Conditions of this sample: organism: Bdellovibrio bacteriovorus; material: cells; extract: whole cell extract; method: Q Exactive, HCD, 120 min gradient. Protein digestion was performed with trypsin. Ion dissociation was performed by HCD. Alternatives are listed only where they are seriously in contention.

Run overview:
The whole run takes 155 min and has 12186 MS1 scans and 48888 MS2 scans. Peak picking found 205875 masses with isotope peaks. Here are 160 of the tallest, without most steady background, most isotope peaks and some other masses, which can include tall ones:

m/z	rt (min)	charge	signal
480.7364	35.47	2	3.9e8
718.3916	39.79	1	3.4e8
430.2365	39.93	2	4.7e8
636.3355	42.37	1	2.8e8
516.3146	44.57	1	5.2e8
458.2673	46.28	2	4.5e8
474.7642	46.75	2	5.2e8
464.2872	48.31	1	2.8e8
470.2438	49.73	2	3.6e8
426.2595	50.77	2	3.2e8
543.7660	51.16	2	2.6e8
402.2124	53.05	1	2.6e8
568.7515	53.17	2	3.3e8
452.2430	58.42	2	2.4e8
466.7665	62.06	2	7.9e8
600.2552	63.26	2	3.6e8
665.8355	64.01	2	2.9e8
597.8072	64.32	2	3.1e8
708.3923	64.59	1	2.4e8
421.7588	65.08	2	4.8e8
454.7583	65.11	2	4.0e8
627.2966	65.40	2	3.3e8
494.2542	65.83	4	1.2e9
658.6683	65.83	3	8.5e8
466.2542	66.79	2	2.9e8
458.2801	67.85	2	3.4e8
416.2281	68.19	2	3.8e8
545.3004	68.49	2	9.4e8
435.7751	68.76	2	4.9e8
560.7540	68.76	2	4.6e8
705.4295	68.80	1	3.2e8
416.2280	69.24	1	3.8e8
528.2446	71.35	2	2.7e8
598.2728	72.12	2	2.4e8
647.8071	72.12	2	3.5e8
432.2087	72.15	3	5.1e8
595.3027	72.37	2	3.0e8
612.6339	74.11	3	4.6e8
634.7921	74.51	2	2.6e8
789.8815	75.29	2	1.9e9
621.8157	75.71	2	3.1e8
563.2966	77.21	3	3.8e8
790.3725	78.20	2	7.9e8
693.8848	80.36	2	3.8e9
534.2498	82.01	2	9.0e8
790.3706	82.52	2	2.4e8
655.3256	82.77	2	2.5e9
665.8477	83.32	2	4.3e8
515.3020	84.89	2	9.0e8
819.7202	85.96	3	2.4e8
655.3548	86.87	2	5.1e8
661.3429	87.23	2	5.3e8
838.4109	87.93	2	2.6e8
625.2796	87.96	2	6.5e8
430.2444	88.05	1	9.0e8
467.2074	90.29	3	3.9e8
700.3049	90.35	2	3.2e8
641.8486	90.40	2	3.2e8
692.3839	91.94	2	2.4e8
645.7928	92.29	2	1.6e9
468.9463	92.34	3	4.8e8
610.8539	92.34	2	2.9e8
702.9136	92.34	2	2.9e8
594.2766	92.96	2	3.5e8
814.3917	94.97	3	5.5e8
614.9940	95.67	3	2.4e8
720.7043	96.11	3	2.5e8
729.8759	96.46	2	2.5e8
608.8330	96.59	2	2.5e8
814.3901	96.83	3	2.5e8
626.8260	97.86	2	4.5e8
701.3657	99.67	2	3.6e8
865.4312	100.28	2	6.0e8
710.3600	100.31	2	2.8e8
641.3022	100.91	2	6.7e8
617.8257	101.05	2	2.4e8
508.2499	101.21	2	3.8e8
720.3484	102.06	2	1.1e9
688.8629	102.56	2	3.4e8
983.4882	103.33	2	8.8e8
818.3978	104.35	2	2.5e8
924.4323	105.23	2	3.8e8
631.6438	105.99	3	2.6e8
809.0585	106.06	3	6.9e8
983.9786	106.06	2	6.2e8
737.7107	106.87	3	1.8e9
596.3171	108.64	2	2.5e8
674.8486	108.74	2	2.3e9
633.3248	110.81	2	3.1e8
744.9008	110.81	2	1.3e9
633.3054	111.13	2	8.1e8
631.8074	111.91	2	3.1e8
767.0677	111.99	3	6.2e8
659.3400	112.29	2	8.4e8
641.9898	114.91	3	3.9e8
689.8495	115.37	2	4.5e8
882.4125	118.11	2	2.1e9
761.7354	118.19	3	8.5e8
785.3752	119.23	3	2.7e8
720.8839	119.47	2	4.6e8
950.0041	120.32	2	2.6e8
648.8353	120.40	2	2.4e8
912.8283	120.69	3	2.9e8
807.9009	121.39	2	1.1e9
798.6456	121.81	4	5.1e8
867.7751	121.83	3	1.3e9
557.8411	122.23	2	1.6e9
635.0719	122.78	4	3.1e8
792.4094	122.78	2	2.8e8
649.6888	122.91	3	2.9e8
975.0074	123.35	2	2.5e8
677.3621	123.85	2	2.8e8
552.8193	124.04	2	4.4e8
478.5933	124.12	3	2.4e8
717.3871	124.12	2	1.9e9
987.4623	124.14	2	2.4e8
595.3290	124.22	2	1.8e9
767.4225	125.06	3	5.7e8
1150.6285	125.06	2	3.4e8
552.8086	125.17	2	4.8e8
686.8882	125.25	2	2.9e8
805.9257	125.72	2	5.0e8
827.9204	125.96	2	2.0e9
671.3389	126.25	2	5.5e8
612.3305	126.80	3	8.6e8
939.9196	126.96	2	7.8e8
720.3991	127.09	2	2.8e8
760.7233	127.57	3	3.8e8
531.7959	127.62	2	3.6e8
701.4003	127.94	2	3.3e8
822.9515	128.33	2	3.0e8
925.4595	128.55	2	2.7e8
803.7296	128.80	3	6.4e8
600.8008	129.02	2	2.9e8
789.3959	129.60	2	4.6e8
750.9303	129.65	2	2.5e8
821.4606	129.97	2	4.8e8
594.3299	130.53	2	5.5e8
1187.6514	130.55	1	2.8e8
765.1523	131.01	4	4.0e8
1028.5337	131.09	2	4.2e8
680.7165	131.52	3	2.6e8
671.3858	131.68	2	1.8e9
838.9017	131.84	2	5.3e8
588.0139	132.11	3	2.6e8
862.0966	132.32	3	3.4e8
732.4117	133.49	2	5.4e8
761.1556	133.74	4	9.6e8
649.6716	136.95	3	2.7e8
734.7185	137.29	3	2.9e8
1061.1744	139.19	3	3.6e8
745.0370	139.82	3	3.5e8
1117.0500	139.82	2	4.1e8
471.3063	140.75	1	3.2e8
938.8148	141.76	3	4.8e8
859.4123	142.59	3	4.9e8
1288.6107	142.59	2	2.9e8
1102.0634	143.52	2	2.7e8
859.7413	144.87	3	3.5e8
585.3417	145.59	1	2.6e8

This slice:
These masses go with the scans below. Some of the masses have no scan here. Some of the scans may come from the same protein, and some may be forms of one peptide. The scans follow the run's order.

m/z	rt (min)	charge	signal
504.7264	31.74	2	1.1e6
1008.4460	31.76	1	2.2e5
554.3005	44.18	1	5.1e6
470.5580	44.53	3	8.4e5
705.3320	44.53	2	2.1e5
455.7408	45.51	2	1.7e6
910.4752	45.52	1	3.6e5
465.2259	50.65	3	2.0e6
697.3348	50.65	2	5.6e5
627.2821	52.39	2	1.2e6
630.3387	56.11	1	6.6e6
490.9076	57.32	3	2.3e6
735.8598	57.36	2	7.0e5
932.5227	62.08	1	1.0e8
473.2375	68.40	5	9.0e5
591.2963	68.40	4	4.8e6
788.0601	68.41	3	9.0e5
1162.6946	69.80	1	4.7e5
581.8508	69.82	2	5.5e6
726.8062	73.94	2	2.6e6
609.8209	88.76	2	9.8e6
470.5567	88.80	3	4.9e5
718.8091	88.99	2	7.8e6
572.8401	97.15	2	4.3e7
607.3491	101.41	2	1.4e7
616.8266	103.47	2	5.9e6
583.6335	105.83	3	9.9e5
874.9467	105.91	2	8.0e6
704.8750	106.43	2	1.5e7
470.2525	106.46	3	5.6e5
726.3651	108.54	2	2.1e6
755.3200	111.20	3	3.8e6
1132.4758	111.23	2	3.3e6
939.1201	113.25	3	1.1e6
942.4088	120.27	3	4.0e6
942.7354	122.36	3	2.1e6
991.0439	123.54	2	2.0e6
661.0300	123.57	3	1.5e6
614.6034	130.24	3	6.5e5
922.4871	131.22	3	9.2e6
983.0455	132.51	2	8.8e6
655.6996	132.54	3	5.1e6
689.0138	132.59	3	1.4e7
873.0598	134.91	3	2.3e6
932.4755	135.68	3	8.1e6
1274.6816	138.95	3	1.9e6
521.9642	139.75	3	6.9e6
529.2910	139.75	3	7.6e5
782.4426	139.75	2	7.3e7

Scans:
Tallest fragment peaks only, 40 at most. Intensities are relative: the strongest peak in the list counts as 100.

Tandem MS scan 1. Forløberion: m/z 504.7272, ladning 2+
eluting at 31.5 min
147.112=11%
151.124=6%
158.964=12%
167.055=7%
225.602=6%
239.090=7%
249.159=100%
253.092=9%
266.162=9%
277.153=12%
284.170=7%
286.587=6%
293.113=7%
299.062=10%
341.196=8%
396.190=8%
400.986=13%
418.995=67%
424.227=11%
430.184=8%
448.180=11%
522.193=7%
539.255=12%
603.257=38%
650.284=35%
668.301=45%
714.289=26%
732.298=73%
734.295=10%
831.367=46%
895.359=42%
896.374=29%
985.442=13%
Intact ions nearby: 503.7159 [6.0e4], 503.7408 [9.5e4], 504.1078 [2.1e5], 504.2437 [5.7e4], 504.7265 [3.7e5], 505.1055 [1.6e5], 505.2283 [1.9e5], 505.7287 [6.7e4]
Proposed sequence: LYEDM[+15.9949]GHK [99%]
Matched peaks:
mz,ion
147.112,y1+ +K
284.170,y2+ +H
341.196,y3+ +G
603.257,y5+ +DM[+15.9949]
732.298,y6+ +E
895.359,y7+ +Y
448.180,y7++
277.153,b2+ +LY
266.162,y2-H2O+
424.227,y4-CH4SO+
539.255,y5-CH4SO+
668.301,y6-CH4SO+
714.289,y6-H2O+
249.159,a2+
293.113,internal YE

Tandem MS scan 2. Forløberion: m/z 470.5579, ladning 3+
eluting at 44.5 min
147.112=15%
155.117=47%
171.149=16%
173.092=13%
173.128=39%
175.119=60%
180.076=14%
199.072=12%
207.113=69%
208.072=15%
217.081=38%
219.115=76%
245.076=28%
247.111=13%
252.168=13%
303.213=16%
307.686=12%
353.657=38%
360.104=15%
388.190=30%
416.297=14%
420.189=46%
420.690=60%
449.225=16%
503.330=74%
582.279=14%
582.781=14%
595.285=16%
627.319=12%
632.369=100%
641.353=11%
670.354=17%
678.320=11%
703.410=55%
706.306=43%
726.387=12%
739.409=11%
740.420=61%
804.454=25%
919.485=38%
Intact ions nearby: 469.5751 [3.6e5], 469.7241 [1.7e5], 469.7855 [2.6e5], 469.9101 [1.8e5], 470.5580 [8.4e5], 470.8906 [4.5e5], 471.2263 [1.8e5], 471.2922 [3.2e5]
Proposed sequence: M[+15.9949]VDEDTAESIKR [99%]
Matched peaks:
mz,ion
175.119,y1+ +R
303.213,y2+ +K
416.297,y3+ +I
503.330,y4+ +S
252.168,y4++
632.369,y5+ +E
703.410,y6+ +A
804.454,y7+ +T
919.485,y8+ +D
582.279,y10++ +DE
247.111,b2+ +M[+15.9949]V
307.686,y5-H2O++
219.115,a2+
449.225,precursor-CH4SO+++
173.092,internal TA
199.072,internal DT-H2O
217.081,internal DT
245.076,internal DE
360.104,internal DED
582.781,y10++ isotope

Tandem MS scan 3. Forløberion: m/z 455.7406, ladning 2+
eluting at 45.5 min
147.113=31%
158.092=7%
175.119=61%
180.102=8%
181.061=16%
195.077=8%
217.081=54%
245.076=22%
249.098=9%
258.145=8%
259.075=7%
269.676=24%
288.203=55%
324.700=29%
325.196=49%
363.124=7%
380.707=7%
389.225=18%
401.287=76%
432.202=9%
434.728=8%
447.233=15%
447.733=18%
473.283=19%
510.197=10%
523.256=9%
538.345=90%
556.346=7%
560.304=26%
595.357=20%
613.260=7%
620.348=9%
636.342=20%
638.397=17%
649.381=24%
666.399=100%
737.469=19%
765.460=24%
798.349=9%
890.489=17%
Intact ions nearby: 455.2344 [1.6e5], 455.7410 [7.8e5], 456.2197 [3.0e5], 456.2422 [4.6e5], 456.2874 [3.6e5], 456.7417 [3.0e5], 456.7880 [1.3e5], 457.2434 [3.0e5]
Proposed sequence: DEQHLLR [99%]
Matched peaks:
mz,ion
175.119,y1+ +R
288.203,y2+ +L
401.287,y3+ +L
538.345,y4+ +H
269.676,y4++
666.399,y5+ +Q
245.076,b2+ +DE
510.197,b4+ +QH
158.092,y1-NH3+
649.381,y5-NH3+
389.225,y6-H2O++
217.081,a2+

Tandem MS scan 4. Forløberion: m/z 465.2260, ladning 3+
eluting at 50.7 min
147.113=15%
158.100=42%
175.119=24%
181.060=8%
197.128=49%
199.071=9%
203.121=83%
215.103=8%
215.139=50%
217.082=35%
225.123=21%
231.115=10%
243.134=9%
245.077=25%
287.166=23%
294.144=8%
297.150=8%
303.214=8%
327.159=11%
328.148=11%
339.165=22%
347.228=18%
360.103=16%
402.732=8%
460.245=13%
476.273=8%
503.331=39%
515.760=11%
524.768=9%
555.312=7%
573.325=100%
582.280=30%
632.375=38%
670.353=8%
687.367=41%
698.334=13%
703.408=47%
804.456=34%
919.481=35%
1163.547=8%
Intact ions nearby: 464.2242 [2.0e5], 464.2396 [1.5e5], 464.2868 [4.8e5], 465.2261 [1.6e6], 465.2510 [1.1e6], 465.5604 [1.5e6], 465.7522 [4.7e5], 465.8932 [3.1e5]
Against scan 2, this peptide measures about 16.00 Da lighter. The peaks in common include that scan's y1+, y2+, y4+, y5+, y6+, y7+, y8+ and y10++. Shifted by that mass: scan 2's b2+ to 231.115.
Proposed sequence: MVDEDTAESIKR [99%]
Matched peaks:
mz,ion
175.119,y1+ +R
303.214,y2+ +K
503.331,y4+ +SI
632.375,y5+ +E
703.408,y6+ +A
804.456,y7+ +T
402.732,y7++
919.481,y8+ +D
460.245,y8++
524.768,y9++ +E
1163.547,y10+ +D
582.280,y10++
231.115,b2+ +MV
515.760,y9-H2O++
203.121,a2+
199.071,internal DT-H2O
215.103,internal VD
217.082,internal DT
245.077,internal DE
360.103,internal DED
Probably co-isolated: ELNPETVK, 2+, precursor 465.25. Ions: y1+ 147.113, b2+ 243.134, y3+ 347.228, y4+ 476.273, y5+ 573.325, y6+ 687.367

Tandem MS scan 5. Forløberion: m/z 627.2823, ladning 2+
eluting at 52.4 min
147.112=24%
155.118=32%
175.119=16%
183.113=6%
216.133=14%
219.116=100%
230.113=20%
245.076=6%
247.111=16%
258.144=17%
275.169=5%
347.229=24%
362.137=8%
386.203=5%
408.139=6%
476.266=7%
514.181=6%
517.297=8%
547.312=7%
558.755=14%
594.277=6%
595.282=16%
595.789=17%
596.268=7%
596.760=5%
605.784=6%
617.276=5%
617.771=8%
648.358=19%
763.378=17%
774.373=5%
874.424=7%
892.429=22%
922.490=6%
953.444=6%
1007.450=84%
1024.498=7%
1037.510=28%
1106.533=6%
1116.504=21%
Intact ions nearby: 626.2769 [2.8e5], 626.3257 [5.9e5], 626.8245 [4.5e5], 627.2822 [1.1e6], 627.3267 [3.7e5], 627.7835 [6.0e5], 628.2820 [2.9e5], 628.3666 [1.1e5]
Relative to scan 2, the neutral mass is about 156.10 Da lighter. The peaks in common include that scan's b2+. Shifted by that mass: that scan's y2+ to 147.112 (y1+ here), y4+ to 347.229 (y3+ here), y5+ to 476.266 (y4+ here), y6+ to 547.312 (y5+ here), y7+ to 648.358 (y6+ here).
Proposed sequence: M[+15.9949]VDEDTAESIK [99%]
Matched peaks:
mz,ion
147.112,y1+ +K
347.229,y3+ +SI
476.266,y4+ +E
547.312,y5+ +A
648.358,y6+ +T
763.378,y7+ +D
892.429,y8+ +E
1007.450,y9+ +D
1106.533,y10+ +V
247.111,b2+ +M[+15.9949]V
362.137,b3+ +D
874.424,y8-H2O+
183.113,b2-CH4SO+
219.116,a2+
595.282,precursor-CH4SO++
245.076,internal DE
595.789,precursor-CH4SO++ isotope

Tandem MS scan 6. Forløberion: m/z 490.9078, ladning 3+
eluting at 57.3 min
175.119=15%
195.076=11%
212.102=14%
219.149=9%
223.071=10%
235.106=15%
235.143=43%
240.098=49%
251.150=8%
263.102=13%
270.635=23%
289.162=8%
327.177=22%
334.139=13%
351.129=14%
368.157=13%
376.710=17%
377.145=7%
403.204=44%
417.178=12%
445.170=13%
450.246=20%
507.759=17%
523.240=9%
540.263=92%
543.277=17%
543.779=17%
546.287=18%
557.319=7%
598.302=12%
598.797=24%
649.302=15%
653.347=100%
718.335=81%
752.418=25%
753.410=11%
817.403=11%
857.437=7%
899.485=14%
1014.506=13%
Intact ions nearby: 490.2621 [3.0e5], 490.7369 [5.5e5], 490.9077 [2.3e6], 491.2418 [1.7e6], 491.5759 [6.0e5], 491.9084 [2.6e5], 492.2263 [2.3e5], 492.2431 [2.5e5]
Proposed sequence: EQQADFVLHNNR [99%]
Matched peaks:
mz,ion
175.119,y1+ +R
289.162,y2+ +N
403.204,y3+ +N
540.263,y4+ +H
270.635,y4++
653.347,y5+ +L
327.177,y5++
752.418,y6+ +V
376.710,y6++
899.485,y7+ +F
450.246,y7++
1014.506,y8+ +D
507.759,y8++
543.277,y9++ +A
523.240,y4-NH3+
598.302,y10-H2O++
598.797,y10-NH3++
240.098,b2-H2O+
368.157,b3-H2O+
235.106,internal DF-CO
251.150,internal LH
263.102,internal DF
334.139,internal ADF
543.779,y9++ isotope

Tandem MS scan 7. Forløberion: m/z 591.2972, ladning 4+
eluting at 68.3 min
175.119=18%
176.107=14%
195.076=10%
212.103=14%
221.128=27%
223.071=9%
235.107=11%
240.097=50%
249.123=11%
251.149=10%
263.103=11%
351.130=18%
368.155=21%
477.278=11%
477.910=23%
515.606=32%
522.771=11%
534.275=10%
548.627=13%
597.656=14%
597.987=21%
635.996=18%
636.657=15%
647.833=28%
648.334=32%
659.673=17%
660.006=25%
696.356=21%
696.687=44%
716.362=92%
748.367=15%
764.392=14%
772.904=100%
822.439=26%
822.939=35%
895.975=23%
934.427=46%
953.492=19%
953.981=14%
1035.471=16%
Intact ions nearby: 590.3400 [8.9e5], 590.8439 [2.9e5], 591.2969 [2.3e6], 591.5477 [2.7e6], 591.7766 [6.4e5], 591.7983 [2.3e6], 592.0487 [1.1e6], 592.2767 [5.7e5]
Against scan 6, this peptide measures about 891.46 Da heavier. The peaks in common include that scan's y1+. Moved by the same mass, divided by the ion's charge: that scan's y4++ to 716.362 (y11++ here), y5++ to 772.904 (y12++ here), y6++ to 822.439 (y13++ here), y7++ to 895.975 (y14++ here), y8++ to 953.492 (y15++ here).
Proposed sequence: EQQADFVLHNNRDEQHLLR [90%]
Matched peaks:
mz,ion
175.119,y1+ +R
647.833,y10++
716.362,y11++ +H
477.910,y11+++
772.904,y12++ +L
515.606,y12+++
822.439,y13++ +V
548.627,y13+++
895.975,y14++ +F
597.656,y14+++
953.492,y15++ +D
635.996,y15+++
659.673,y16+++ +A
764.392,y12-NH3++
240.097,b2-H2O+
368.155,b3-H2O+
235.107,internal DF-CO
251.149,internal LH
263.103,internal DF
597.987,y14+++ isotope
648.334,y10++ isotope
660.006,y16+++ isotope
822.939,y13++ isotope

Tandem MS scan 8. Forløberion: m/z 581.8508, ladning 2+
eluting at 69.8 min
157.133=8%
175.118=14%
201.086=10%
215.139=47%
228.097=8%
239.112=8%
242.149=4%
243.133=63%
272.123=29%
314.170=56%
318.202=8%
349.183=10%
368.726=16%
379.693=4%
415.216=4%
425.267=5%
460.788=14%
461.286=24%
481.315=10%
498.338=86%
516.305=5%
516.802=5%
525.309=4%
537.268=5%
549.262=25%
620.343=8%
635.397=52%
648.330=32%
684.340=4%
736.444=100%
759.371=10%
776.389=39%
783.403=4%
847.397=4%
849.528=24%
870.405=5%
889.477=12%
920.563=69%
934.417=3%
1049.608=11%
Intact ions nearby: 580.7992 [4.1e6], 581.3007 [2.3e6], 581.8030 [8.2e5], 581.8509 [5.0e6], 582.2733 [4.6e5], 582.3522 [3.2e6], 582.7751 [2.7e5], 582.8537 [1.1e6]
Proposed sequence: LEAITHPLIR [99%]
Matched peaks:
mz,ion
175.118,y1+ +R
498.338,y4+ +PLI
635.397,y5+ +H
318.202,y5++
736.444,y6+ +T
368.726,y6++
849.528,y7+ +I
425.267,y7++
920.563,y8+ +A
460.788,y8++
1049.608,y9+ +E
525.309,y9++
243.133,b2+ +LE
314.170,b3+ +A
481.315,y4-NH3+
516.305,y9-H2O++
215.139,a2+
201.086,internal EA
239.112,internal TH
415.216,internal EAIT
461.286,internal HPLI
516.802,y9-H2O++ isotope
Probably co-isolated: GDVIQVAESSR, 2+, precursor 580.80. Ions: b3+ 272.123, y3+ 349.183, y5+ 549.262, y6+ 648.330, y7+ 776.389, y8+ 889.477

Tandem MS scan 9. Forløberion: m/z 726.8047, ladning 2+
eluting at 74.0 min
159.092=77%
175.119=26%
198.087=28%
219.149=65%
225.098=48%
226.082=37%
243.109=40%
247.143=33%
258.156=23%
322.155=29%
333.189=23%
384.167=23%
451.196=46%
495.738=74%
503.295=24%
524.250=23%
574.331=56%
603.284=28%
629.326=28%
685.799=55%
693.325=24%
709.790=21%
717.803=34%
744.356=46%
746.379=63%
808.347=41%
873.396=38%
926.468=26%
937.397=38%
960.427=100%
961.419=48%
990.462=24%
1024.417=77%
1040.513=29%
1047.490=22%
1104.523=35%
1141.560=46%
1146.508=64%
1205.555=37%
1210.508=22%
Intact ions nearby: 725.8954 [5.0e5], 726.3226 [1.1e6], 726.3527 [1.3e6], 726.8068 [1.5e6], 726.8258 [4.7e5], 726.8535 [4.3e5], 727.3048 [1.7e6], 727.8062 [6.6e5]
Proposed sequence: QNWSEDEIEM[+15.9949]R [99%]
Matched peaks:
mz,ion
175.119,y1+ +R
322.155,y2+ +M[+15.9949]
451.196,y3+ +E
693.325,y5+ +EI
808.347,y6+ +D
937.397,y7+ +E
1024.417,y8+ +S
1210.508,y9+ +W
243.109,b2+ +QN
258.156,y2-CH4SO+
629.326,y5-CH4SO+
744.356,y6-CH4SO+
873.396,y7-CH4SO+
960.427,y8-CH4SO+
1146.508,y9-CH4SO+
225.098,b2-H2O+
226.082,b2-NH3+
717.803,precursor-H2O++
159.092,W immonium
Probably co-isolated: FVTGGPM[+15.9949]GDAGLTGR, 2+, precursor 726.35. Ions: b2+ 247.143, y3+ 333.189, y5+ 503.295, y6+ 574.331, y8+ 746.379, y10+ 990.462, y11+ 1047.490, y13+ 1205.555

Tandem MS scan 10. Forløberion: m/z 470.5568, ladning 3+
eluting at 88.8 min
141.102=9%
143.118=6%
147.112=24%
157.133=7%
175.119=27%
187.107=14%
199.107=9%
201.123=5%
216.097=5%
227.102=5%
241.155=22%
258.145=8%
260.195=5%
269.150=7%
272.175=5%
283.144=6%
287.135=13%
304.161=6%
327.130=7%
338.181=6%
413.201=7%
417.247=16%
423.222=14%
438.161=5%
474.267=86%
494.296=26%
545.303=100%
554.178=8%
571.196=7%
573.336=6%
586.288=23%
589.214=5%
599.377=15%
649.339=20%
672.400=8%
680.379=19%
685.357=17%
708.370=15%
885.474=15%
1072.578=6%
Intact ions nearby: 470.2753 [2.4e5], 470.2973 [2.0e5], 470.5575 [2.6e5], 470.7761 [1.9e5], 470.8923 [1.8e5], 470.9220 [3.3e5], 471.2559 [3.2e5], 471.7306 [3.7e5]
Proposed sequence: ENTEDLYAGIER [99%]
Matched peaks:
mz,ion
175.119,y1+ +R
304.161,y2+ +E
417.247,y3+ +I
474.267,y4+ +G
545.303,y5+ +A
708.370,y6+ +Y
589.214,b5+
287.135,y2-NH3+
327.130,b3-H2O+
571.196,b5-H2O+
216.097,a2+

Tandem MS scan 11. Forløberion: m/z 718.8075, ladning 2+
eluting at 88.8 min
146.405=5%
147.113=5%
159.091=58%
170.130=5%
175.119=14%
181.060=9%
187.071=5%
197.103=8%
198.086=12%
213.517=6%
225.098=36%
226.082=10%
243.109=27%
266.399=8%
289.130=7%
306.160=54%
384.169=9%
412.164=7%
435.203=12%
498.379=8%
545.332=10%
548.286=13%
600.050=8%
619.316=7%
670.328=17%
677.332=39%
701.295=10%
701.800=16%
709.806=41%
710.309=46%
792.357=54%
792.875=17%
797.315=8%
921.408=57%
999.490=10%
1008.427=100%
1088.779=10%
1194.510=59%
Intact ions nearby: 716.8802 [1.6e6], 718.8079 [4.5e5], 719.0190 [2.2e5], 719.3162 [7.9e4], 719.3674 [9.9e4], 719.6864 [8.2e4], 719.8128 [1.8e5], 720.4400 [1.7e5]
Relative to scan 9, this peptide measures about 15.99 Da lighter. Shared peaks include scan 9's b2+ and y1+. Moved by the same mass: that scan's y2+ to 306.160, y3+ to 435.203, y5+ to 677.332, y6+ to 792.357, y8+ to 1008.427.
Proposed sequence: QNWSEDEIEMR [99%]
Matched peaks:
mz,ion
175.119,y1+ +R
306.160,y2+ +M
435.203,y3+ +E
548.286,y4+ +I
677.332,y5+ +E
792.357,y6+ +D
1008.427,y8+ +SE
1194.510,y9+ +W
243.109,b2+ +QN
289.130,y2-NH3+
225.098,b2-H2O+
226.082,b2-NH3+
412.164,b3-NH3+
709.806,precursor-H2O++
159.091,W immonium
710.309,precursor-H2O++ isotope

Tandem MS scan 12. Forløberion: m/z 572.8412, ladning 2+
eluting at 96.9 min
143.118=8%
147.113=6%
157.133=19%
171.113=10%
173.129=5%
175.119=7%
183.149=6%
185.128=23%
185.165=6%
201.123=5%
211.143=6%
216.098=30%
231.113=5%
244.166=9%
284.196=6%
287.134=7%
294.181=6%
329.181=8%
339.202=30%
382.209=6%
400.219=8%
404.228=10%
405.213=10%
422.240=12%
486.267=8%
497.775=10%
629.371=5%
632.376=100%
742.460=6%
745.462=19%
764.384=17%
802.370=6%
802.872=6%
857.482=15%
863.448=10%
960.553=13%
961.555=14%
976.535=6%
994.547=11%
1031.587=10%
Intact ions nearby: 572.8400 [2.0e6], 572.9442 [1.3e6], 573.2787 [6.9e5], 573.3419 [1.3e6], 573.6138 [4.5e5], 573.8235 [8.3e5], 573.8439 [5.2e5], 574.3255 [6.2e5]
Proposed sequence: IASQIPIQFK [50%]; IASQIPLQFK [50%]
I/L variants: identical fragment masses.
Matched peaks for the leading candidate:
mz,ion
147.113,y1+ +K
294.181,y2+ +F
422.240,y3+ +Q
632.376,y5+ +PI
745.462,y6+ +I
960.553,y8+ +SQ
1031.587,y9+ +A
185.128,b2+ +IA
400.219,b4+ +SQ
404.228,y3-H2O+
405.213,y3-NH3+
382.209,b4-H2O+
157.133,a2+
244.166,a3+
183.149,internal IP-CO
211.143,internal IP
216.098,internal SQ
287.134,internal ASQ
329.181,internal SQI
339.202,internal QIP
961.555,y8+ isotope
Probably co-isolated: LSDDEYHDLQNVIR, 3+, precursor 572.94. Ions: y1+ 175.119, b2+ 201.123, y5+ 629.371, y6+ 742.460, y7+ 857.482, y8+ 994.547

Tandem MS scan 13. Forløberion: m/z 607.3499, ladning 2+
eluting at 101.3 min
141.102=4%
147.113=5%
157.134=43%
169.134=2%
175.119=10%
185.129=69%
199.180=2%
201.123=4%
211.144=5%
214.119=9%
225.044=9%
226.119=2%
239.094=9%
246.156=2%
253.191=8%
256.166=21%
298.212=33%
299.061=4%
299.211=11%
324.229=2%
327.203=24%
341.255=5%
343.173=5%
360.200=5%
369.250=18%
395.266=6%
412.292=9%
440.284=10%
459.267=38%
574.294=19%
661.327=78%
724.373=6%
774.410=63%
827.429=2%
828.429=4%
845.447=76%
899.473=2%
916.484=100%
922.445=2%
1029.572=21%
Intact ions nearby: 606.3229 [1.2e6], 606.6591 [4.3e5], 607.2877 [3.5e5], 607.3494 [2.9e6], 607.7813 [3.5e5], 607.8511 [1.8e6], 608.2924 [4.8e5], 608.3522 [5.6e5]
Proposed sequence: ALIAALSDVNAR [99%]
Matched peaks:
mz,ion
175.119,y1+ +R
246.156,y2+ +A
360.200,y3+ +N
459.267,y4+ +V
574.294,y5+ +D
661.327,y6+ +S
774.410,y7+ +L
845.447,y8+ +A
916.484,y9+ +A
1029.572,y10+ +I
185.129,b2+ +AL
298.212,b3+ +I
369.250,b4+ +A
440.284,b5+ +A
343.173,y3-NH3+
827.429,y8-H2O+
157.134,a2+
341.255,a4+
412.292,a5+
201.123,internal LS
214.119,internal VN
256.166,internal IAA

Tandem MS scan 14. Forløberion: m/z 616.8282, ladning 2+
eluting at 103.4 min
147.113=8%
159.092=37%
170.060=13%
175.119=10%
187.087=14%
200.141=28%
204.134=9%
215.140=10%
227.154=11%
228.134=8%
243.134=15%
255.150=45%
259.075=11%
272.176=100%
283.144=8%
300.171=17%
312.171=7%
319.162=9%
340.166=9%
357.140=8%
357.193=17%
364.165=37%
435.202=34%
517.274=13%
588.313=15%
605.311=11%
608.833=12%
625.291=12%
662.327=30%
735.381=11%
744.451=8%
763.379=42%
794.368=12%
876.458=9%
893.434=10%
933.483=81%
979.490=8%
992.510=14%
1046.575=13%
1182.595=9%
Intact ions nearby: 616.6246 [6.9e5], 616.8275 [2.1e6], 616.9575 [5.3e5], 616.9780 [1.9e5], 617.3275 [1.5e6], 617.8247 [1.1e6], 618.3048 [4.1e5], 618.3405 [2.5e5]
Proposed sequence: WIGLTGGIAC[+57.0215]GK [99%]
Matched peaks:
mz,ion
147.113,y1+ +K
204.134,y2+ +G
364.165,y3+ +C[+57.0215]
435.202,y4+ +A
605.311,y6+ +GI
662.327,y7+ +G
763.379,y8+ +T
876.458,y9+ +L
933.483,y10+ +G
1046.575,y11+ +I
300.171,b2+ +WI
357.193,b3+ +G
272.176,a2+
215.140,internal LT
228.134,internal GGI
159.092,W immonium

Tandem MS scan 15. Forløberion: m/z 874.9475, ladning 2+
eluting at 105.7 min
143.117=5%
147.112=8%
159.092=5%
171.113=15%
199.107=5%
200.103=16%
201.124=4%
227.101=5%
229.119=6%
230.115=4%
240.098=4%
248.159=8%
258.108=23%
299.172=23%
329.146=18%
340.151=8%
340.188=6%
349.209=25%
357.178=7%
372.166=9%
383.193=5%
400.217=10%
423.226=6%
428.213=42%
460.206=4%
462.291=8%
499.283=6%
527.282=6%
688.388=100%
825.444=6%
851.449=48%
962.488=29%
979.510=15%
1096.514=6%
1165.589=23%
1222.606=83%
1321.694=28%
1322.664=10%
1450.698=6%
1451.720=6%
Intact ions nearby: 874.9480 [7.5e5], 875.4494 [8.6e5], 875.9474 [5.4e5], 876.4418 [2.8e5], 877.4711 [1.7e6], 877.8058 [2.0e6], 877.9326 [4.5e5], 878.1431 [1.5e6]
Proposed sequence: VAQEVGWQYPEITTK [99%]
Matched peaks:
mz,ion
147.112,y1+ +K
248.159,y2+ +T
349.209,y3+ +T
462.291,y4+ +I
688.388,y6+ +PE
851.449,y7+ +Y
979.510,y8+ +Q
1165.589,y9+ +W
1222.606,y10+ +G
171.113,b2+ +VA
299.172,b3+ +Q
428.213,b4+ +E
527.282,b5+ +V
962.488,y8-NH3+
143.117,a2+
400.217,a4+
499.283,a5+
199.107,internal PE-CO
200.103,internal AQ
201.124,internal EV-CO
227.101,internal PE
229.119,internal EV
230.115,internal QE-CO
240.098,internal QE-H2O
258.108,internal QE
329.146,internal AQE
340.188,internal PEI
357.178,internal QEV
372.166,internal GWQ
159.092,W immonium

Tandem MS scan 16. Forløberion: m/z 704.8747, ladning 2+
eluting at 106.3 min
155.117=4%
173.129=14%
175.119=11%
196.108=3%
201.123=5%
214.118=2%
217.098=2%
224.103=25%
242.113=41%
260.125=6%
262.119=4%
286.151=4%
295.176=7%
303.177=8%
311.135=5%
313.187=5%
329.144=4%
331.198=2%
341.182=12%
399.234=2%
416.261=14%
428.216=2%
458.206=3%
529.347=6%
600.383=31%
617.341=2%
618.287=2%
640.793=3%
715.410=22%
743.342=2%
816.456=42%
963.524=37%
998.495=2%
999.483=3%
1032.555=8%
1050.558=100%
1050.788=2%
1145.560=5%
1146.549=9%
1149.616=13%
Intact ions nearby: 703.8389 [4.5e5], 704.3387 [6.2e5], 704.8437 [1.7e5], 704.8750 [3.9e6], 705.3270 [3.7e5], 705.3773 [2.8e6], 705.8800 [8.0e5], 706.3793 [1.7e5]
Proposed sequence: GTTVSFTDAIIQR [99%]
Matched peaks:
mz,ion
175.119,y1+ +R
303.177,y2+ +Q
416.261,y3+ +I
529.347,y4+ +I
600.383,y5+ +A
715.410,y6+ +D
816.456,y7+ +T
963.524,y8+ +F
1050.558,y9+ +S
1149.616,y10+ +V
260.125,b3+ +GTT
286.151,y2-NH3+
399.234,y3-NH3+
1032.555,y9-H2O+
242.113,b3-H2O+
341.182,b4-H2O+
428.216,b5-H2O+
173.129,internal TV-CO
201.123,internal TV

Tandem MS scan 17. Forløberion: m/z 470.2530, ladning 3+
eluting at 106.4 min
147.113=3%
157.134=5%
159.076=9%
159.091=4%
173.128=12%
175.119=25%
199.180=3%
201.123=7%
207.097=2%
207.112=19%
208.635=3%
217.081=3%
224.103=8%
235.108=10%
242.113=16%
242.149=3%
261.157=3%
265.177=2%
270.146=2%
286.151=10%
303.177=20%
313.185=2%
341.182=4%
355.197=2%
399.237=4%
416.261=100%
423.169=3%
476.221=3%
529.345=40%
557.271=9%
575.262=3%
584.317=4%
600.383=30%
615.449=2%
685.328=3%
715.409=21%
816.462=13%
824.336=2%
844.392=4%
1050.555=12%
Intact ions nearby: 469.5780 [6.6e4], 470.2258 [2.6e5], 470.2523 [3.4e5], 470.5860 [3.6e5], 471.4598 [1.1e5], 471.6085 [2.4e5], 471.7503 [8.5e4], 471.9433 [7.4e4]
The same neutral mass as scan 16, at another charge and at about the same time. The peaks in common include scan 16's y1+, y2+, y3+, y4+, y5+, y6+, y7+ and y9+.
Proposed sequence: GTTVSFTDAIIQR [99%]
Matched peaks:
mz,ion
175.119,y1+ +R
303.177,y2+ +Q
416.261,y3+ +I
208.635,y3++
529.345,y4+ +I
265.177,y4++
600.383,y5+ +A
715.409,y6+ +D
816.462,y7+ +T
1050.555,y9+ +SF
159.076,b2+ +GT
286.151,y2-NH3+
399.237,y3-NH3+
242.113,b3-H2O+
341.182,b4-H2O+
173.128,internal TV-CO
201.123,internal TV
207.112,internal SF-CO
217.081,internal TD
235.108,internal SF
242.149,internal IQ

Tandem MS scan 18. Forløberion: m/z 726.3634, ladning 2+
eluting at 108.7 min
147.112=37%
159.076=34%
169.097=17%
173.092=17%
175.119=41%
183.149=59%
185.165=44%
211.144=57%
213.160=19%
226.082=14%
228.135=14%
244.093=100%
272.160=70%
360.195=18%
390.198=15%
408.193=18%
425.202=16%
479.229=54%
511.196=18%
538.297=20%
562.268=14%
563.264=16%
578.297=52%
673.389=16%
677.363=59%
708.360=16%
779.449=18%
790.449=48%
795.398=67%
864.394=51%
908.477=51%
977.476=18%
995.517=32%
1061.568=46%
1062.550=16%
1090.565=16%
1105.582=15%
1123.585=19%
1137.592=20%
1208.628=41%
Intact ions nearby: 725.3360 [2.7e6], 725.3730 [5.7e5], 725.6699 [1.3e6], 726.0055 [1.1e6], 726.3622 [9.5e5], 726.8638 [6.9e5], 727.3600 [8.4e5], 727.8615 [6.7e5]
Proposed sequence: DQFDGVIVVAC[+57.0215]TK [99%]
Matched peaks:
mz,ion
147.112,y1+ +K
408.193,y3+ +C[+57.0215]T
479.229,y4+ +A
578.297,y5+ +V
677.363,y6+ +V
790.449,y7+ +I
1061.568,y10+ +DGV
1208.628,y11+ +F
244.093,b2+ +DQ
226.082,b2-H2O+

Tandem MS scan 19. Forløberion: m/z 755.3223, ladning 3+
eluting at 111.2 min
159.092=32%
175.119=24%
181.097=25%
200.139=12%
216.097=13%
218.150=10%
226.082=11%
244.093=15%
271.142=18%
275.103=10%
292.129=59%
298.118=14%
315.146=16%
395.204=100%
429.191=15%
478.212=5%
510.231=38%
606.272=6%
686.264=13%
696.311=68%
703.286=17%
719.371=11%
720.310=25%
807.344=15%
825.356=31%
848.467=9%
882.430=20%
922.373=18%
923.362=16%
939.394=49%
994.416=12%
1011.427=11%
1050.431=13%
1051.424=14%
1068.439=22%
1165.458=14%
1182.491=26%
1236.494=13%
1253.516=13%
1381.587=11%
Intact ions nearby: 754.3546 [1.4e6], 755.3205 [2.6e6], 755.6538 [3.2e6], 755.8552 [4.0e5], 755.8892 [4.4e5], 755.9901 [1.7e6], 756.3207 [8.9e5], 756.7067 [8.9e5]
Proposed sequence: YQWQNYGAANENEWDGYR [99%]
Matched peaks:
mz,ion
175.119,y1+ +R
395.204,y3+ +GY
510.231,y4+ +D
696.311,y5+ +W
825.356,y6+ +E
939.394,y7+ +N
1068.439,y8+ +E
1182.491,y9+ +N
1253.516,y10+ +A
1381.587,y12+ +GA
292.129,b2+ +YQ
478.212,b3+ +W
606.272,b4+ +Q
720.310,b5+ +N
1011.427,b8+ +YGA
807.344,y6-H2O+
1050.431,y8-H2O+
1051.424,y8-NH3+
1165.458,y9-NH3+
1236.494,y10-NH3+
275.103,b2-NH3+
703.286,b5-NH3+
922.373,b7-H2O+
923.362,b7-NH3+
994.416,b8-NH3+
216.097,internal NE-CO
226.082,internal NE-H2O
244.093,internal NE
315.146,internal QW
429.191,internal WQN
159.092,W immonium

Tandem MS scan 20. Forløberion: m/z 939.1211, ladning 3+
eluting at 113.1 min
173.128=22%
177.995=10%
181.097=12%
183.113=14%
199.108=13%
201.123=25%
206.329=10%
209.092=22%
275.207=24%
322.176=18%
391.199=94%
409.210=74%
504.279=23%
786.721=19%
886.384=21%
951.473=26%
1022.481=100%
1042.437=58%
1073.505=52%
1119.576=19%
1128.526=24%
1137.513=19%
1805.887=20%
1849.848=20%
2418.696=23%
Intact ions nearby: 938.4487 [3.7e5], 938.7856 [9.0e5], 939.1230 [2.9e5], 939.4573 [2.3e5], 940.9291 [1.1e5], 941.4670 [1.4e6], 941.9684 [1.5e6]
Proposed sequence: no confident match

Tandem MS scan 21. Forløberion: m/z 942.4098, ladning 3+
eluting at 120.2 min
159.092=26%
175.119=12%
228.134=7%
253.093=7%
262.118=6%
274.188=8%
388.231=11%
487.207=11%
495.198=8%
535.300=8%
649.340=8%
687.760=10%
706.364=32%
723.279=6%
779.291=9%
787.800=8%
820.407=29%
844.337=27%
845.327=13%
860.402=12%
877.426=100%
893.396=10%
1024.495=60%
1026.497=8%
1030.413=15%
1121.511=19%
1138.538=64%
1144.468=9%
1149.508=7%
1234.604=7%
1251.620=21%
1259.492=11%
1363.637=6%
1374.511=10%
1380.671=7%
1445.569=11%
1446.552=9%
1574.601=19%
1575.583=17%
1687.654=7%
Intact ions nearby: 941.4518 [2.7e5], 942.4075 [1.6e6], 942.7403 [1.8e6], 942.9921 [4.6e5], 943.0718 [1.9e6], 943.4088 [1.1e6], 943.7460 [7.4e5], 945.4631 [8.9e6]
Proposed sequence: YWHDGGQWNDDAELNFGNGNFNVR [99%]
Matched peaks:
mz,ion
175.119,y1+ +R
274.188,y2+ +V
388.231,y3+ +N
535.300,y4+ +F
649.340,y5+ +N
706.364,y6+ +G
820.407,y7+ +N
877.426,y8+ +G
1024.495,y9+ +F
1138.538,y10+ +N
1251.620,y11+ +L
1380.671,y12+ +E
487.207,b3+ +YWH
844.337,b7+
1030.413,b8+ +W
1144.468,b9+ +N
1259.492,b10+ +D
1374.511,b11+ +D
687.760,b11++
723.279,b12++ +A
1574.601,b13+ +E
787.800,b13++
860.402,y8-NH3+
1121.511,y10-NH3+
1234.604,y11-NH3+
1363.637,y12-NH3+
779.291,b13-NH3++
228.134,internal LN
253.093,internal HD
262.118,internal NF
159.092,W immonium

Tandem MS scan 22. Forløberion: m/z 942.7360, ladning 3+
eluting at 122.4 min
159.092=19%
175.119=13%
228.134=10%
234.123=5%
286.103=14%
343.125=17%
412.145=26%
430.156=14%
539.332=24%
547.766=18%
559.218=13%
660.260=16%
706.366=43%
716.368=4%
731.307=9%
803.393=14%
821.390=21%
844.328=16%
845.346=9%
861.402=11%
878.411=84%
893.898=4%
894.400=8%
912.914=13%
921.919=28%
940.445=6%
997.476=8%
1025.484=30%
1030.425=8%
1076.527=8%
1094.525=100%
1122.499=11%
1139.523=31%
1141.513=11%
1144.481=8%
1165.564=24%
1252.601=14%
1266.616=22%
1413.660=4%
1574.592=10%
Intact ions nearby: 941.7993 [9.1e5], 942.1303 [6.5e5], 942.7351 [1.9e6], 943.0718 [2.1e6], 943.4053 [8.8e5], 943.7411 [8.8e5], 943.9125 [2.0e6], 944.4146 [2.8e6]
Compared with scan 21, this peptide measures about 0.98 Da heavier. Shared peaks include scan 21's b7+, b8+, b9+, b13+, y1+ and y6+. Shifted by that mass: that scan's y7+ to 821.390, y8+ to 878.411, y9+ to 1025.484, y10+ to 1139.523, y11+ to 1252.601.
Proposed sequence: YWHDGGQWNDDAELNFGN[+0.9840]GNFNVR [90%]
Matched peaks:
mz,ion
175.119,y1+ +R
706.366,y6+
821.390,y7+ +N[+0.9840]
878.411,y8+ +G
1025.484,y9+ +F
1139.523,y10+ +N
1252.601,y11+ +L
844.328,b7+
1030.425,b8+ +W
1144.481,b9+ +N
1574.592,b13+
861.402,y8-NH3+
1122.499,y10-NH3+
228.134,internal LN
159.092,W immonium

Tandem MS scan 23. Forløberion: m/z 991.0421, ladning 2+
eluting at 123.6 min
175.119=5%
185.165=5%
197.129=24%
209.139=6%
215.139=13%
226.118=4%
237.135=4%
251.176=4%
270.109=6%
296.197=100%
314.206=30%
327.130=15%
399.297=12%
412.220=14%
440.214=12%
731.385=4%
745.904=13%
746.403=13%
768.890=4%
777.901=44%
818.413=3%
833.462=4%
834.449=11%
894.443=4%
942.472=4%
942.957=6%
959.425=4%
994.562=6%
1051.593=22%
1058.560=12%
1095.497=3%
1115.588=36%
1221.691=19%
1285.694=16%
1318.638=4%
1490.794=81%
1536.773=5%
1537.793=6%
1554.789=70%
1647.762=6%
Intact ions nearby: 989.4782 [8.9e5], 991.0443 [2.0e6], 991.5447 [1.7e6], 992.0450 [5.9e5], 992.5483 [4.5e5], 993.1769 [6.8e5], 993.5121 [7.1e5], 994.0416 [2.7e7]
Proposed sequence: LTVIPGDGIGPEIM[+15.9949]AQVVR [90%]
Matched peaks:
mz,ion
175.119,y1+ +R
1058.560,y9+
1115.588,y10+ +G
1285.694,y12+ +GI
1554.789,y15+ +PGD
777.901,y15++
834.449,y16++ +I
215.139,b2+ +LT
314.206,b3+ +V
994.562,y9-CH4SO+
1051.593,y10-CH4SO+
1221.691,y12-CH4SO+
1490.794,y15-CH4SO+
1536.773,y15-H2O+
745.904,y15-CH4SO++
768.890,y15-H2O++
197.129,b2-H2O+
296.197,b3-H2O+
270.109,internal PGD
327.130,internal PGDG
440.214,internal PGDGI
746.403,y15-CH4SO++ isotope

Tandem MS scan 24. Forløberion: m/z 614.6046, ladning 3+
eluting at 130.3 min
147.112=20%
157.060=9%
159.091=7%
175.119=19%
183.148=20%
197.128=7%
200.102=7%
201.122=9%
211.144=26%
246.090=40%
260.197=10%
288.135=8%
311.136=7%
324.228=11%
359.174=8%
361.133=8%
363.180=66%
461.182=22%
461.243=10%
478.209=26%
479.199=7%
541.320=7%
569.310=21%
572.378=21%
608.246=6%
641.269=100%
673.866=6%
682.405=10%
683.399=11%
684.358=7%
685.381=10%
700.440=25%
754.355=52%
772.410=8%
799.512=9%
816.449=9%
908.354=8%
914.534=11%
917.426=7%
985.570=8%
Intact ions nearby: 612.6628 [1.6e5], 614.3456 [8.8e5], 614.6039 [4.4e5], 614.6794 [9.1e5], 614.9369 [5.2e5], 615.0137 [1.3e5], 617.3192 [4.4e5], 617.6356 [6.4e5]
Proposed sequence: EWYFANNYIYDMGR [99%]
Matched peaks:
mz,ion
175.119,y1+ +R
363.180,y3+ +MG
478.209,y4+ +D
641.269,y5+ +Y
754.355,y6+ +I
917.426,y7+ +Y
479.199,b3+ +EWY
461.182,b3-H2O+
608.246,b4-H2O+
908.354,b7-NH3+
288.135,a2+
159.091,W immonium

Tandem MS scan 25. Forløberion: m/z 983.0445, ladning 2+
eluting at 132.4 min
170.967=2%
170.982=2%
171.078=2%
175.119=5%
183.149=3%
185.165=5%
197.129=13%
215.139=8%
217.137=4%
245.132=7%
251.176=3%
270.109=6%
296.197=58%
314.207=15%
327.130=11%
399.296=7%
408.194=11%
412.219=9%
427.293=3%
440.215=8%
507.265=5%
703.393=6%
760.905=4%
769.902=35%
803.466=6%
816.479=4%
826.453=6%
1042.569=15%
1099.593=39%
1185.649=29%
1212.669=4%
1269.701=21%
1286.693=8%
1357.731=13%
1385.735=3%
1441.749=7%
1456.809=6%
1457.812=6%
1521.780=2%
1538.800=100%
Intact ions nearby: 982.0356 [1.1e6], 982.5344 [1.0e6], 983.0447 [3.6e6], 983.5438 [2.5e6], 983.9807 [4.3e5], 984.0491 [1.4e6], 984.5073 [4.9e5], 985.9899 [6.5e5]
Against scan 23, this peptide measures about 16.00 Da lighter. The peaks in common include scan 23's b2+, b3+ and y1+. Moved by the same mass, divided by the ion's charge: scan 23's y9+ to 1042.569, y10+ to 1099.593, y12+ to 1269.701, y15+ to 1538.800, y15++ to 769.902.
Proposed sequence: LTVIPGDGIGPEIMAQVVR [99%]
Matched peaks:
mz,ion
175.119,y1+ +R
703.393,y6+
816.479,y7+ +I
1042.569,y9+ +PE
1099.593,y10+ +G
1212.669,y11+ +I
1269.701,y12+ +G
1441.749,y14+ +GD
1538.800,y15+ +P
769.902,y15++
826.453,y16++ +I
215.139,b2+ +LT
314.207,b3+ +V
427.293,b4+ +I
1521.780,y15-NH3+
760.905,y15-H2O++
197.129,b2-H2O+
296.197,b3-H2O+
399.296,a4+
217.137,internal IM-CO
245.132,internal IM
270.109,internal PGD
327.130,internal PGDG
440.215,internal PGDGI

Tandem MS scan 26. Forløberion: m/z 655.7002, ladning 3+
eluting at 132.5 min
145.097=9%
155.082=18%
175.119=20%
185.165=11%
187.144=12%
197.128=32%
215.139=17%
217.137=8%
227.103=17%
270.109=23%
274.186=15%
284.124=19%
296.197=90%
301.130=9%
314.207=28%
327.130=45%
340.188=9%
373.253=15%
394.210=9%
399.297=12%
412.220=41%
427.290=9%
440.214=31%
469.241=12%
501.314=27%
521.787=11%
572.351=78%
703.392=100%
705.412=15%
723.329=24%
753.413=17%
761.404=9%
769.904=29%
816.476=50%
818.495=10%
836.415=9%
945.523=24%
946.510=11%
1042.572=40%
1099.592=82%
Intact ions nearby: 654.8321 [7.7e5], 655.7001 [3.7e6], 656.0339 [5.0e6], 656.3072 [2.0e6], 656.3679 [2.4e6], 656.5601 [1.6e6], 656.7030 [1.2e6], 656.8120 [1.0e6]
The same neutral mass as scan 25, in a different charge state and at about the same time. Shared peaks include scan 25's b3+, b4+, y1+, y6+, y7+, y9+, y10+ and y15++.
Proposed sequence: LTVIPGDGIGPEIMAQVVR [99%]
Matched peaks:
mz,ion
175.119,y1+ +R
274.186,y2+ +V
373.253,y3+ +V
501.314,y4+ +Q
572.351,y5+ +A
703.392,y6+ +M
816.476,y7+ +I
945.523,y8+ +E
1042.572,y9+ +P
521.787,y9++
1099.592,y10+ +G
769.904,y15++
215.139,b2+ +LT
314.207,b3+ +V
427.290,b4+ +I
753.413,b8+
197.128,b2-H2O+
296.197,b3-H2O+
187.144,a2+
399.297,a4+
155.082,internal PG
227.103,internal PE
270.109,internal PGD
284.124,internal GPE
327.130,internal PGDG
340.188,internal PEI
440.214,internal PGDGI

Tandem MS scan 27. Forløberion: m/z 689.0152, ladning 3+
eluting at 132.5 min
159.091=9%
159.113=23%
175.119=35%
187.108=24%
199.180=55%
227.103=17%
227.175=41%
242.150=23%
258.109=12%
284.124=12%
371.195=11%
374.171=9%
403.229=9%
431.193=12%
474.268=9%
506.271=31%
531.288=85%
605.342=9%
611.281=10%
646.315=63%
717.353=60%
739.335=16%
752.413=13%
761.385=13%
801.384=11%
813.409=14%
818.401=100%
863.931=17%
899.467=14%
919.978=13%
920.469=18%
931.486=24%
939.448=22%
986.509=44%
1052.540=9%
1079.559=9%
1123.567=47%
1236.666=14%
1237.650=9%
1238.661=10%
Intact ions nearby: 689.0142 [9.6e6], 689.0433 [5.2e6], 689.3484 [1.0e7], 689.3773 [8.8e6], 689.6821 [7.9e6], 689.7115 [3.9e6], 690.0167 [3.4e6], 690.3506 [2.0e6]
Proposed sequence: SVIQEFGPEFLTADGALDR [99%]
Matched peaks:
mz,ion
175.119,y1+ +R
403.229,y3+ +LD
474.268,y4+ +A
531.288,y5+ +G
646.315,y6+ +D
717.353,y7+ +A
818.401,y8+ +T
931.486,y9+ +L
187.108,b2+ +SV
761.385,b7+
159.113,a2+
227.103,internal PE
242.150,internal IQ
258.109,internal QE
284.124,internal GPE
371.195,internal IQE
374.171,internal PEF
431.193,internal EFGP
Probably co-isolated: ILLTSSDVIHSFFVPSFR, 3+, precursor 689.04. Ions: b2+ 227.175, y4+ 506.271, y5+ 605.342, y6+ 752.413, y8+ 986.509, y9+ 1123.567

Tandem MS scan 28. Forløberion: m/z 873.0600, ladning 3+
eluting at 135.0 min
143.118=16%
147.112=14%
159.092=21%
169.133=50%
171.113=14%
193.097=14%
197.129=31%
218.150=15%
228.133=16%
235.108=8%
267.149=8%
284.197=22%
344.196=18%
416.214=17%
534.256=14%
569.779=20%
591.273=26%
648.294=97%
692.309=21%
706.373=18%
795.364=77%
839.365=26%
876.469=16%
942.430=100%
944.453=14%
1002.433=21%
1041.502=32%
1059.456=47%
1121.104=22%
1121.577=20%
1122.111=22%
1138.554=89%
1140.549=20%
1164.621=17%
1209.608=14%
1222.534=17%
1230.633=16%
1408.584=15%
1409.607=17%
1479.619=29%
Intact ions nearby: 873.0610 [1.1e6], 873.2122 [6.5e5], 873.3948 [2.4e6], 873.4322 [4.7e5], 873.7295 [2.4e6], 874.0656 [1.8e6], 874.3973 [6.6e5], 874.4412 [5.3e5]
Proposed sequence: KDWFDFYGYADAPVFFGGNSDAK [99%]
Matched peaks:
mz,ion
147.112,y1+ +K
218.150,y2+ +A
534.256,y5+ +NSD
591.273,y6+ +G
648.294,y7+ +G
795.364,y8+ +F
942.430,y9+ +F
1041.502,y10+ +V
1138.554,y11+ +P
569.779,y11++
692.309,b5+
839.365,b6+ +F
1002.433,b7+ +Y
1059.456,b8+ +G
1408.584,b11+ +YAD
1479.619,b12+ +A
169.133,internal PV-CO
197.129,internal PV
235.108,internal YA
344.196,internal PVF
159.092,W immonium

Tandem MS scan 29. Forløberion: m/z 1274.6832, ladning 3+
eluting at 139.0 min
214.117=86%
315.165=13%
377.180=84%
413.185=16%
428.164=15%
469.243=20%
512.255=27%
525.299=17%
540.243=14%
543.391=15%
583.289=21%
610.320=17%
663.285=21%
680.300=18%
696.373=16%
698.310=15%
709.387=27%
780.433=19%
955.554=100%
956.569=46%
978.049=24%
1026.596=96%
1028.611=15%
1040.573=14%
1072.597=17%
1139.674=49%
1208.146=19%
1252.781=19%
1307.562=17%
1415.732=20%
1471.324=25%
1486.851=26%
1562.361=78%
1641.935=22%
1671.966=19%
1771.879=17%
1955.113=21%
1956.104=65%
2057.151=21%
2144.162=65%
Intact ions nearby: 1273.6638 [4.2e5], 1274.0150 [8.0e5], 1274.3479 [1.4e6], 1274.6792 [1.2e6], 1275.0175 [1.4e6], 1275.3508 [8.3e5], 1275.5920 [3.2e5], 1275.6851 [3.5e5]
Proposed sequence: none found

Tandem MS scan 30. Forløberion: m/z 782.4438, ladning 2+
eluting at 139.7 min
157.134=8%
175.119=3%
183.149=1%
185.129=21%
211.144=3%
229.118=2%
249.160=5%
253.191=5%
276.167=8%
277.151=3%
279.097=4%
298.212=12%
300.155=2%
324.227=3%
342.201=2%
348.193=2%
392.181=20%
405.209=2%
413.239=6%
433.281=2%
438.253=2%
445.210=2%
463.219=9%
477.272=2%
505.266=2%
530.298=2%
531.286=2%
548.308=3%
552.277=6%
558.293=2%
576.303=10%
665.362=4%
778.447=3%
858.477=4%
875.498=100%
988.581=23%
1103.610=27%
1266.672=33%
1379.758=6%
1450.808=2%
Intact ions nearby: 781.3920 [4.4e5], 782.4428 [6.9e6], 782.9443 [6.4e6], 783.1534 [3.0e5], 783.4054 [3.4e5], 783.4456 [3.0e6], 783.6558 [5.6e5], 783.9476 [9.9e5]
Proposed sequence: LAIYDIPLLFETR [99%]
Matched peaks:
mz,ion
175.119,y1+ +R
276.167,y2+ +T
405.209,y3+ +E
552.277,y4+ +F
665.362,y5+ +L
778.447,y6+ +L
875.498,y7+ +P
438.253,y7++
988.581,y8+ +I
1103.610,y9+ +D
1266.672,y10+ +Y
1379.758,y11+ +I
1450.808,y12+ +A
185.129,b2+ +LA
298.212,b3+ +I
576.303,b5+ +YD
858.477,y7-NH3+
558.293,b5-H2O+
157.134,a2+
548.308,a5+
183.149,internal IP-CO
211.144,internal IP
229.118,internal DI
279.097,internal YD
324.227,internal IPL
348.193,internal AIY
392.181,internal IYD
463.219,internal AIYD
505.266,internal IYDI

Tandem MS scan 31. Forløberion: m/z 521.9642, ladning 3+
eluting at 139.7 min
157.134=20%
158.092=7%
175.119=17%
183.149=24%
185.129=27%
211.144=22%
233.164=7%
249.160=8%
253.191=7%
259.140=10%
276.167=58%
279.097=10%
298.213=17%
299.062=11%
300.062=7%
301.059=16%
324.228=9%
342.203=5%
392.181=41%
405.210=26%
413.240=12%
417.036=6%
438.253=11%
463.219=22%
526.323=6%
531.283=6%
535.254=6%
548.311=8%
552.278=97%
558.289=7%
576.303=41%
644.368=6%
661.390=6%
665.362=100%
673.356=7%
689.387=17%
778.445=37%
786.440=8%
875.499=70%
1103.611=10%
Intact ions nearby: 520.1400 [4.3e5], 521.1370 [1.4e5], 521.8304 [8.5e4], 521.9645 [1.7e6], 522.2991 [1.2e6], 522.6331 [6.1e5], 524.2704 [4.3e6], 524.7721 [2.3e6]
The same neutral mass as scan 30, in a different charge state and at about the same time. Shared peaks include that scan's y2+, y3+, y4+, y5+, y6+, y7+, y7++ and y9+.
Proposed sequence: LAIYDIPLLFETR [99%]
Matched peaks:
mz,ion
175.119,y1+ +R
276.167,y2+ +T
405.210,y3+ +E
552.278,y4+ +F
665.362,y5+ +L
778.445,y6+ +L
875.499,y7+ +P
438.253,y7++
1103.611,y9+ +DI
185.129,b2+ +LA
298.213,b3+ +I
576.303,b5+ +YD
689.387,b6+ +I
786.440,b7+ +P
158.092,y1-NH3+
259.140,y2-NH3+
535.254,y4-NH3+
558.289,b5-H2O+
157.134,a2+
548.311,a5+
661.390,a6+
183.149,internal IP-CO
211.144,internal IP
279.097,internal YD
324.228,internal IPL
392.181,internal IYD
463.219,internal AIYD

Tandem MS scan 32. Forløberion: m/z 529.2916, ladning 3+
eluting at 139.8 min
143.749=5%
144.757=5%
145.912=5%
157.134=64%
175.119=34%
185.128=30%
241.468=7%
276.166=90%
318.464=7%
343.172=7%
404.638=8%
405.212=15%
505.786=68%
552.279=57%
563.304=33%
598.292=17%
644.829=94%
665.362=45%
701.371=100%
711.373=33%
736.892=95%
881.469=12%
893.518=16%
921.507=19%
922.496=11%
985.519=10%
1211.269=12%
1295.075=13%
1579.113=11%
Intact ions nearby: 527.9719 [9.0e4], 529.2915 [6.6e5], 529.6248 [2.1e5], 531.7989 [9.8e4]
Relative to scan 30, the neutral mass is about 21.98 Da heavier. Shared peaks include scan 30's b2+, y1+, y2+, y3+, y4+ and y5+. Moved by the same mass: scan 30's b5+ to 598.292.
Proposed sequence: LAIYDIPLLFETR with a sodium ion in place of a proton (+21.982 Da) (unlocalised) [90%]
Matched peaks:
mz,ion
175.119,y1+ +R
276.166,y2+ +T
405.212,y3+ +E
552.279,y4+ +F
665.362,y5+ +L
563.304,y9++
644.829,y10++ +Y
701.371,y11++ +I
736.892,y12++ +A
185.128,b2+ +LA
598.292,b5+ +IYD[+21.9819]
711.373,b6+ +I
921.507,b8+ +PL
157.134,a2+
893.518,a8+

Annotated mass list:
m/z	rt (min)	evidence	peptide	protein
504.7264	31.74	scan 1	LYEDM[+15.9949]GHK	coaE
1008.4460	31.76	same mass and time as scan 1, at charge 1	LYEDM[+15.9949]GHK	coaE
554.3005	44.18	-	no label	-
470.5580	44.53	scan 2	M[+15.9949]VDEDTAESIKR	leuB
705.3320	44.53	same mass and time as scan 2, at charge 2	M[+15.9949]VDEDTAESIKR	leuB
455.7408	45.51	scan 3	DEQHLLR	coaE
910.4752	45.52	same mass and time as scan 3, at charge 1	DEQHLLR	coaE
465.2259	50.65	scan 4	MVDEDTAESIKR	leuB
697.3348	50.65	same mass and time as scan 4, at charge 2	MVDEDTAESIKR	leuB
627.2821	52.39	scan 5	M[+15.9949]VDEDTAESIK	leuB
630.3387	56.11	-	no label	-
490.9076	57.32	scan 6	EQQADFVLHNNR	coaE
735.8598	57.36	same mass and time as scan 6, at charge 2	EQQADFVLHNNR	coaE
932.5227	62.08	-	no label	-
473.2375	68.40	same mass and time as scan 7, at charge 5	EQQADFVLHNNRDEQHLLR	coaE
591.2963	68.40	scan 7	EQQADFVLHNNRDEQHLLR	coaE
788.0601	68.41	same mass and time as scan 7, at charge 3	EQQADFVLHNNRDEQHLLR	coaE
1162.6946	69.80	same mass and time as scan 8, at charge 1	LEAITHPLIR	coaE
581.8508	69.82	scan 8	LEAITHPLIR	coaE
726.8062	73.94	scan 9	QNWSEDEIEM[+15.9949]R	coaE
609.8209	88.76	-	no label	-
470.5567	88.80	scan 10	ENTEDLYAGIER	leuB
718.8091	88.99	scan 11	QNWSEDEIEMR	coaE
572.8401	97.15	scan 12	IASQIPIQFK (I or L uncertain)	coaE
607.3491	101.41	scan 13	ALIAALSDVNAR	leuB
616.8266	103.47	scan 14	WIGLTGGIAC[+57.0215]GK	coaE
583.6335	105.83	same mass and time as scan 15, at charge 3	VAQEVGWQYPEITTK	leuB
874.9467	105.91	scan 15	VAQEVGWQYPEITTK	leuB
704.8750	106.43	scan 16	GTTVSFTDAIIQR	leuB
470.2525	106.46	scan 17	GTTVSFTDAIIQR	leuB
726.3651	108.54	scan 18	DQFDGVIVVAC[+57.0215]TK	coaE
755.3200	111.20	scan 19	YQWQNYGAANENEWDGYR	tsx
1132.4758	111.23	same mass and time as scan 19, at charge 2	YQWQNYGAANENEWDGYR	tsx
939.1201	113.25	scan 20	no label	-
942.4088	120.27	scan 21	YWHDGGQWNDDAELNFGNGNFNVR	tsx
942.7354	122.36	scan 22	YWHDGGQWNDDAELNFGN[+0.9840]GNFNVR	tsx
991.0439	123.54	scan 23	LTVIPGDGIGPEIM[+15.9949]AQVVR	leuB
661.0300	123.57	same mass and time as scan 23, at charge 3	LTVIPGDGIGPEIM[+15.9949]AQVVR	leuB
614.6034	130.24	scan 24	EWYFANNYIYDMGR	tsx
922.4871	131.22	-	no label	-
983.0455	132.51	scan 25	LTVIPGDGIGPEIMAQVVR	leuB
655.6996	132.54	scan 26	LTVIPGDGIGPEIMAQVVR	leuB
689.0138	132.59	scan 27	SVIQEFGPEFLTADGALDR	coaE
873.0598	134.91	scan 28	KDWFDFYGYADAPVFFGGNSDAK	tsx
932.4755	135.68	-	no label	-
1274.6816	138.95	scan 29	no label	-
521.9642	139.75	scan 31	LAIYDIPLLFETR	coaE
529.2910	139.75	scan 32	LAIYDIPLLFETR, carrying a sodium ion in place of a proton (+21.982 Da) at an undetermined site	coaE
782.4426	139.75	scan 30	LAIYDIPLLFETR	coaE

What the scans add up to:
- Scans 1, 3, 6, 7, 8, 9, 11, 12, 14, 18, 27, 30, 31 and 32: 11 peptides of Dephospho-CoA kinase (coaE, Q6MIK8). These scans cover residues 3-14, 48-66, 83-92, 101-121, 124-136 and 146-185 of its 201 residues.
- Scans 2, 4, 5, 10, 13, 15, 16, 17, 23, 25 and 26: 7 peptides of 3-isopropylmalate dehydrogenase (leuB, Q6MNJ0). These scans cover residues 4-22, 117-140, 184-198, 299-310 and 318-330 of its 333 residues.
- Scans 19, 21, 22, 24 and 28: 4 peptides of Nucleoside-specific channel-forming protein Tsx (tsx, P0A928, Escherichia coli). These scans cover residues 67-89, 123-136, 169-186 and 257-280 of its 294 residues.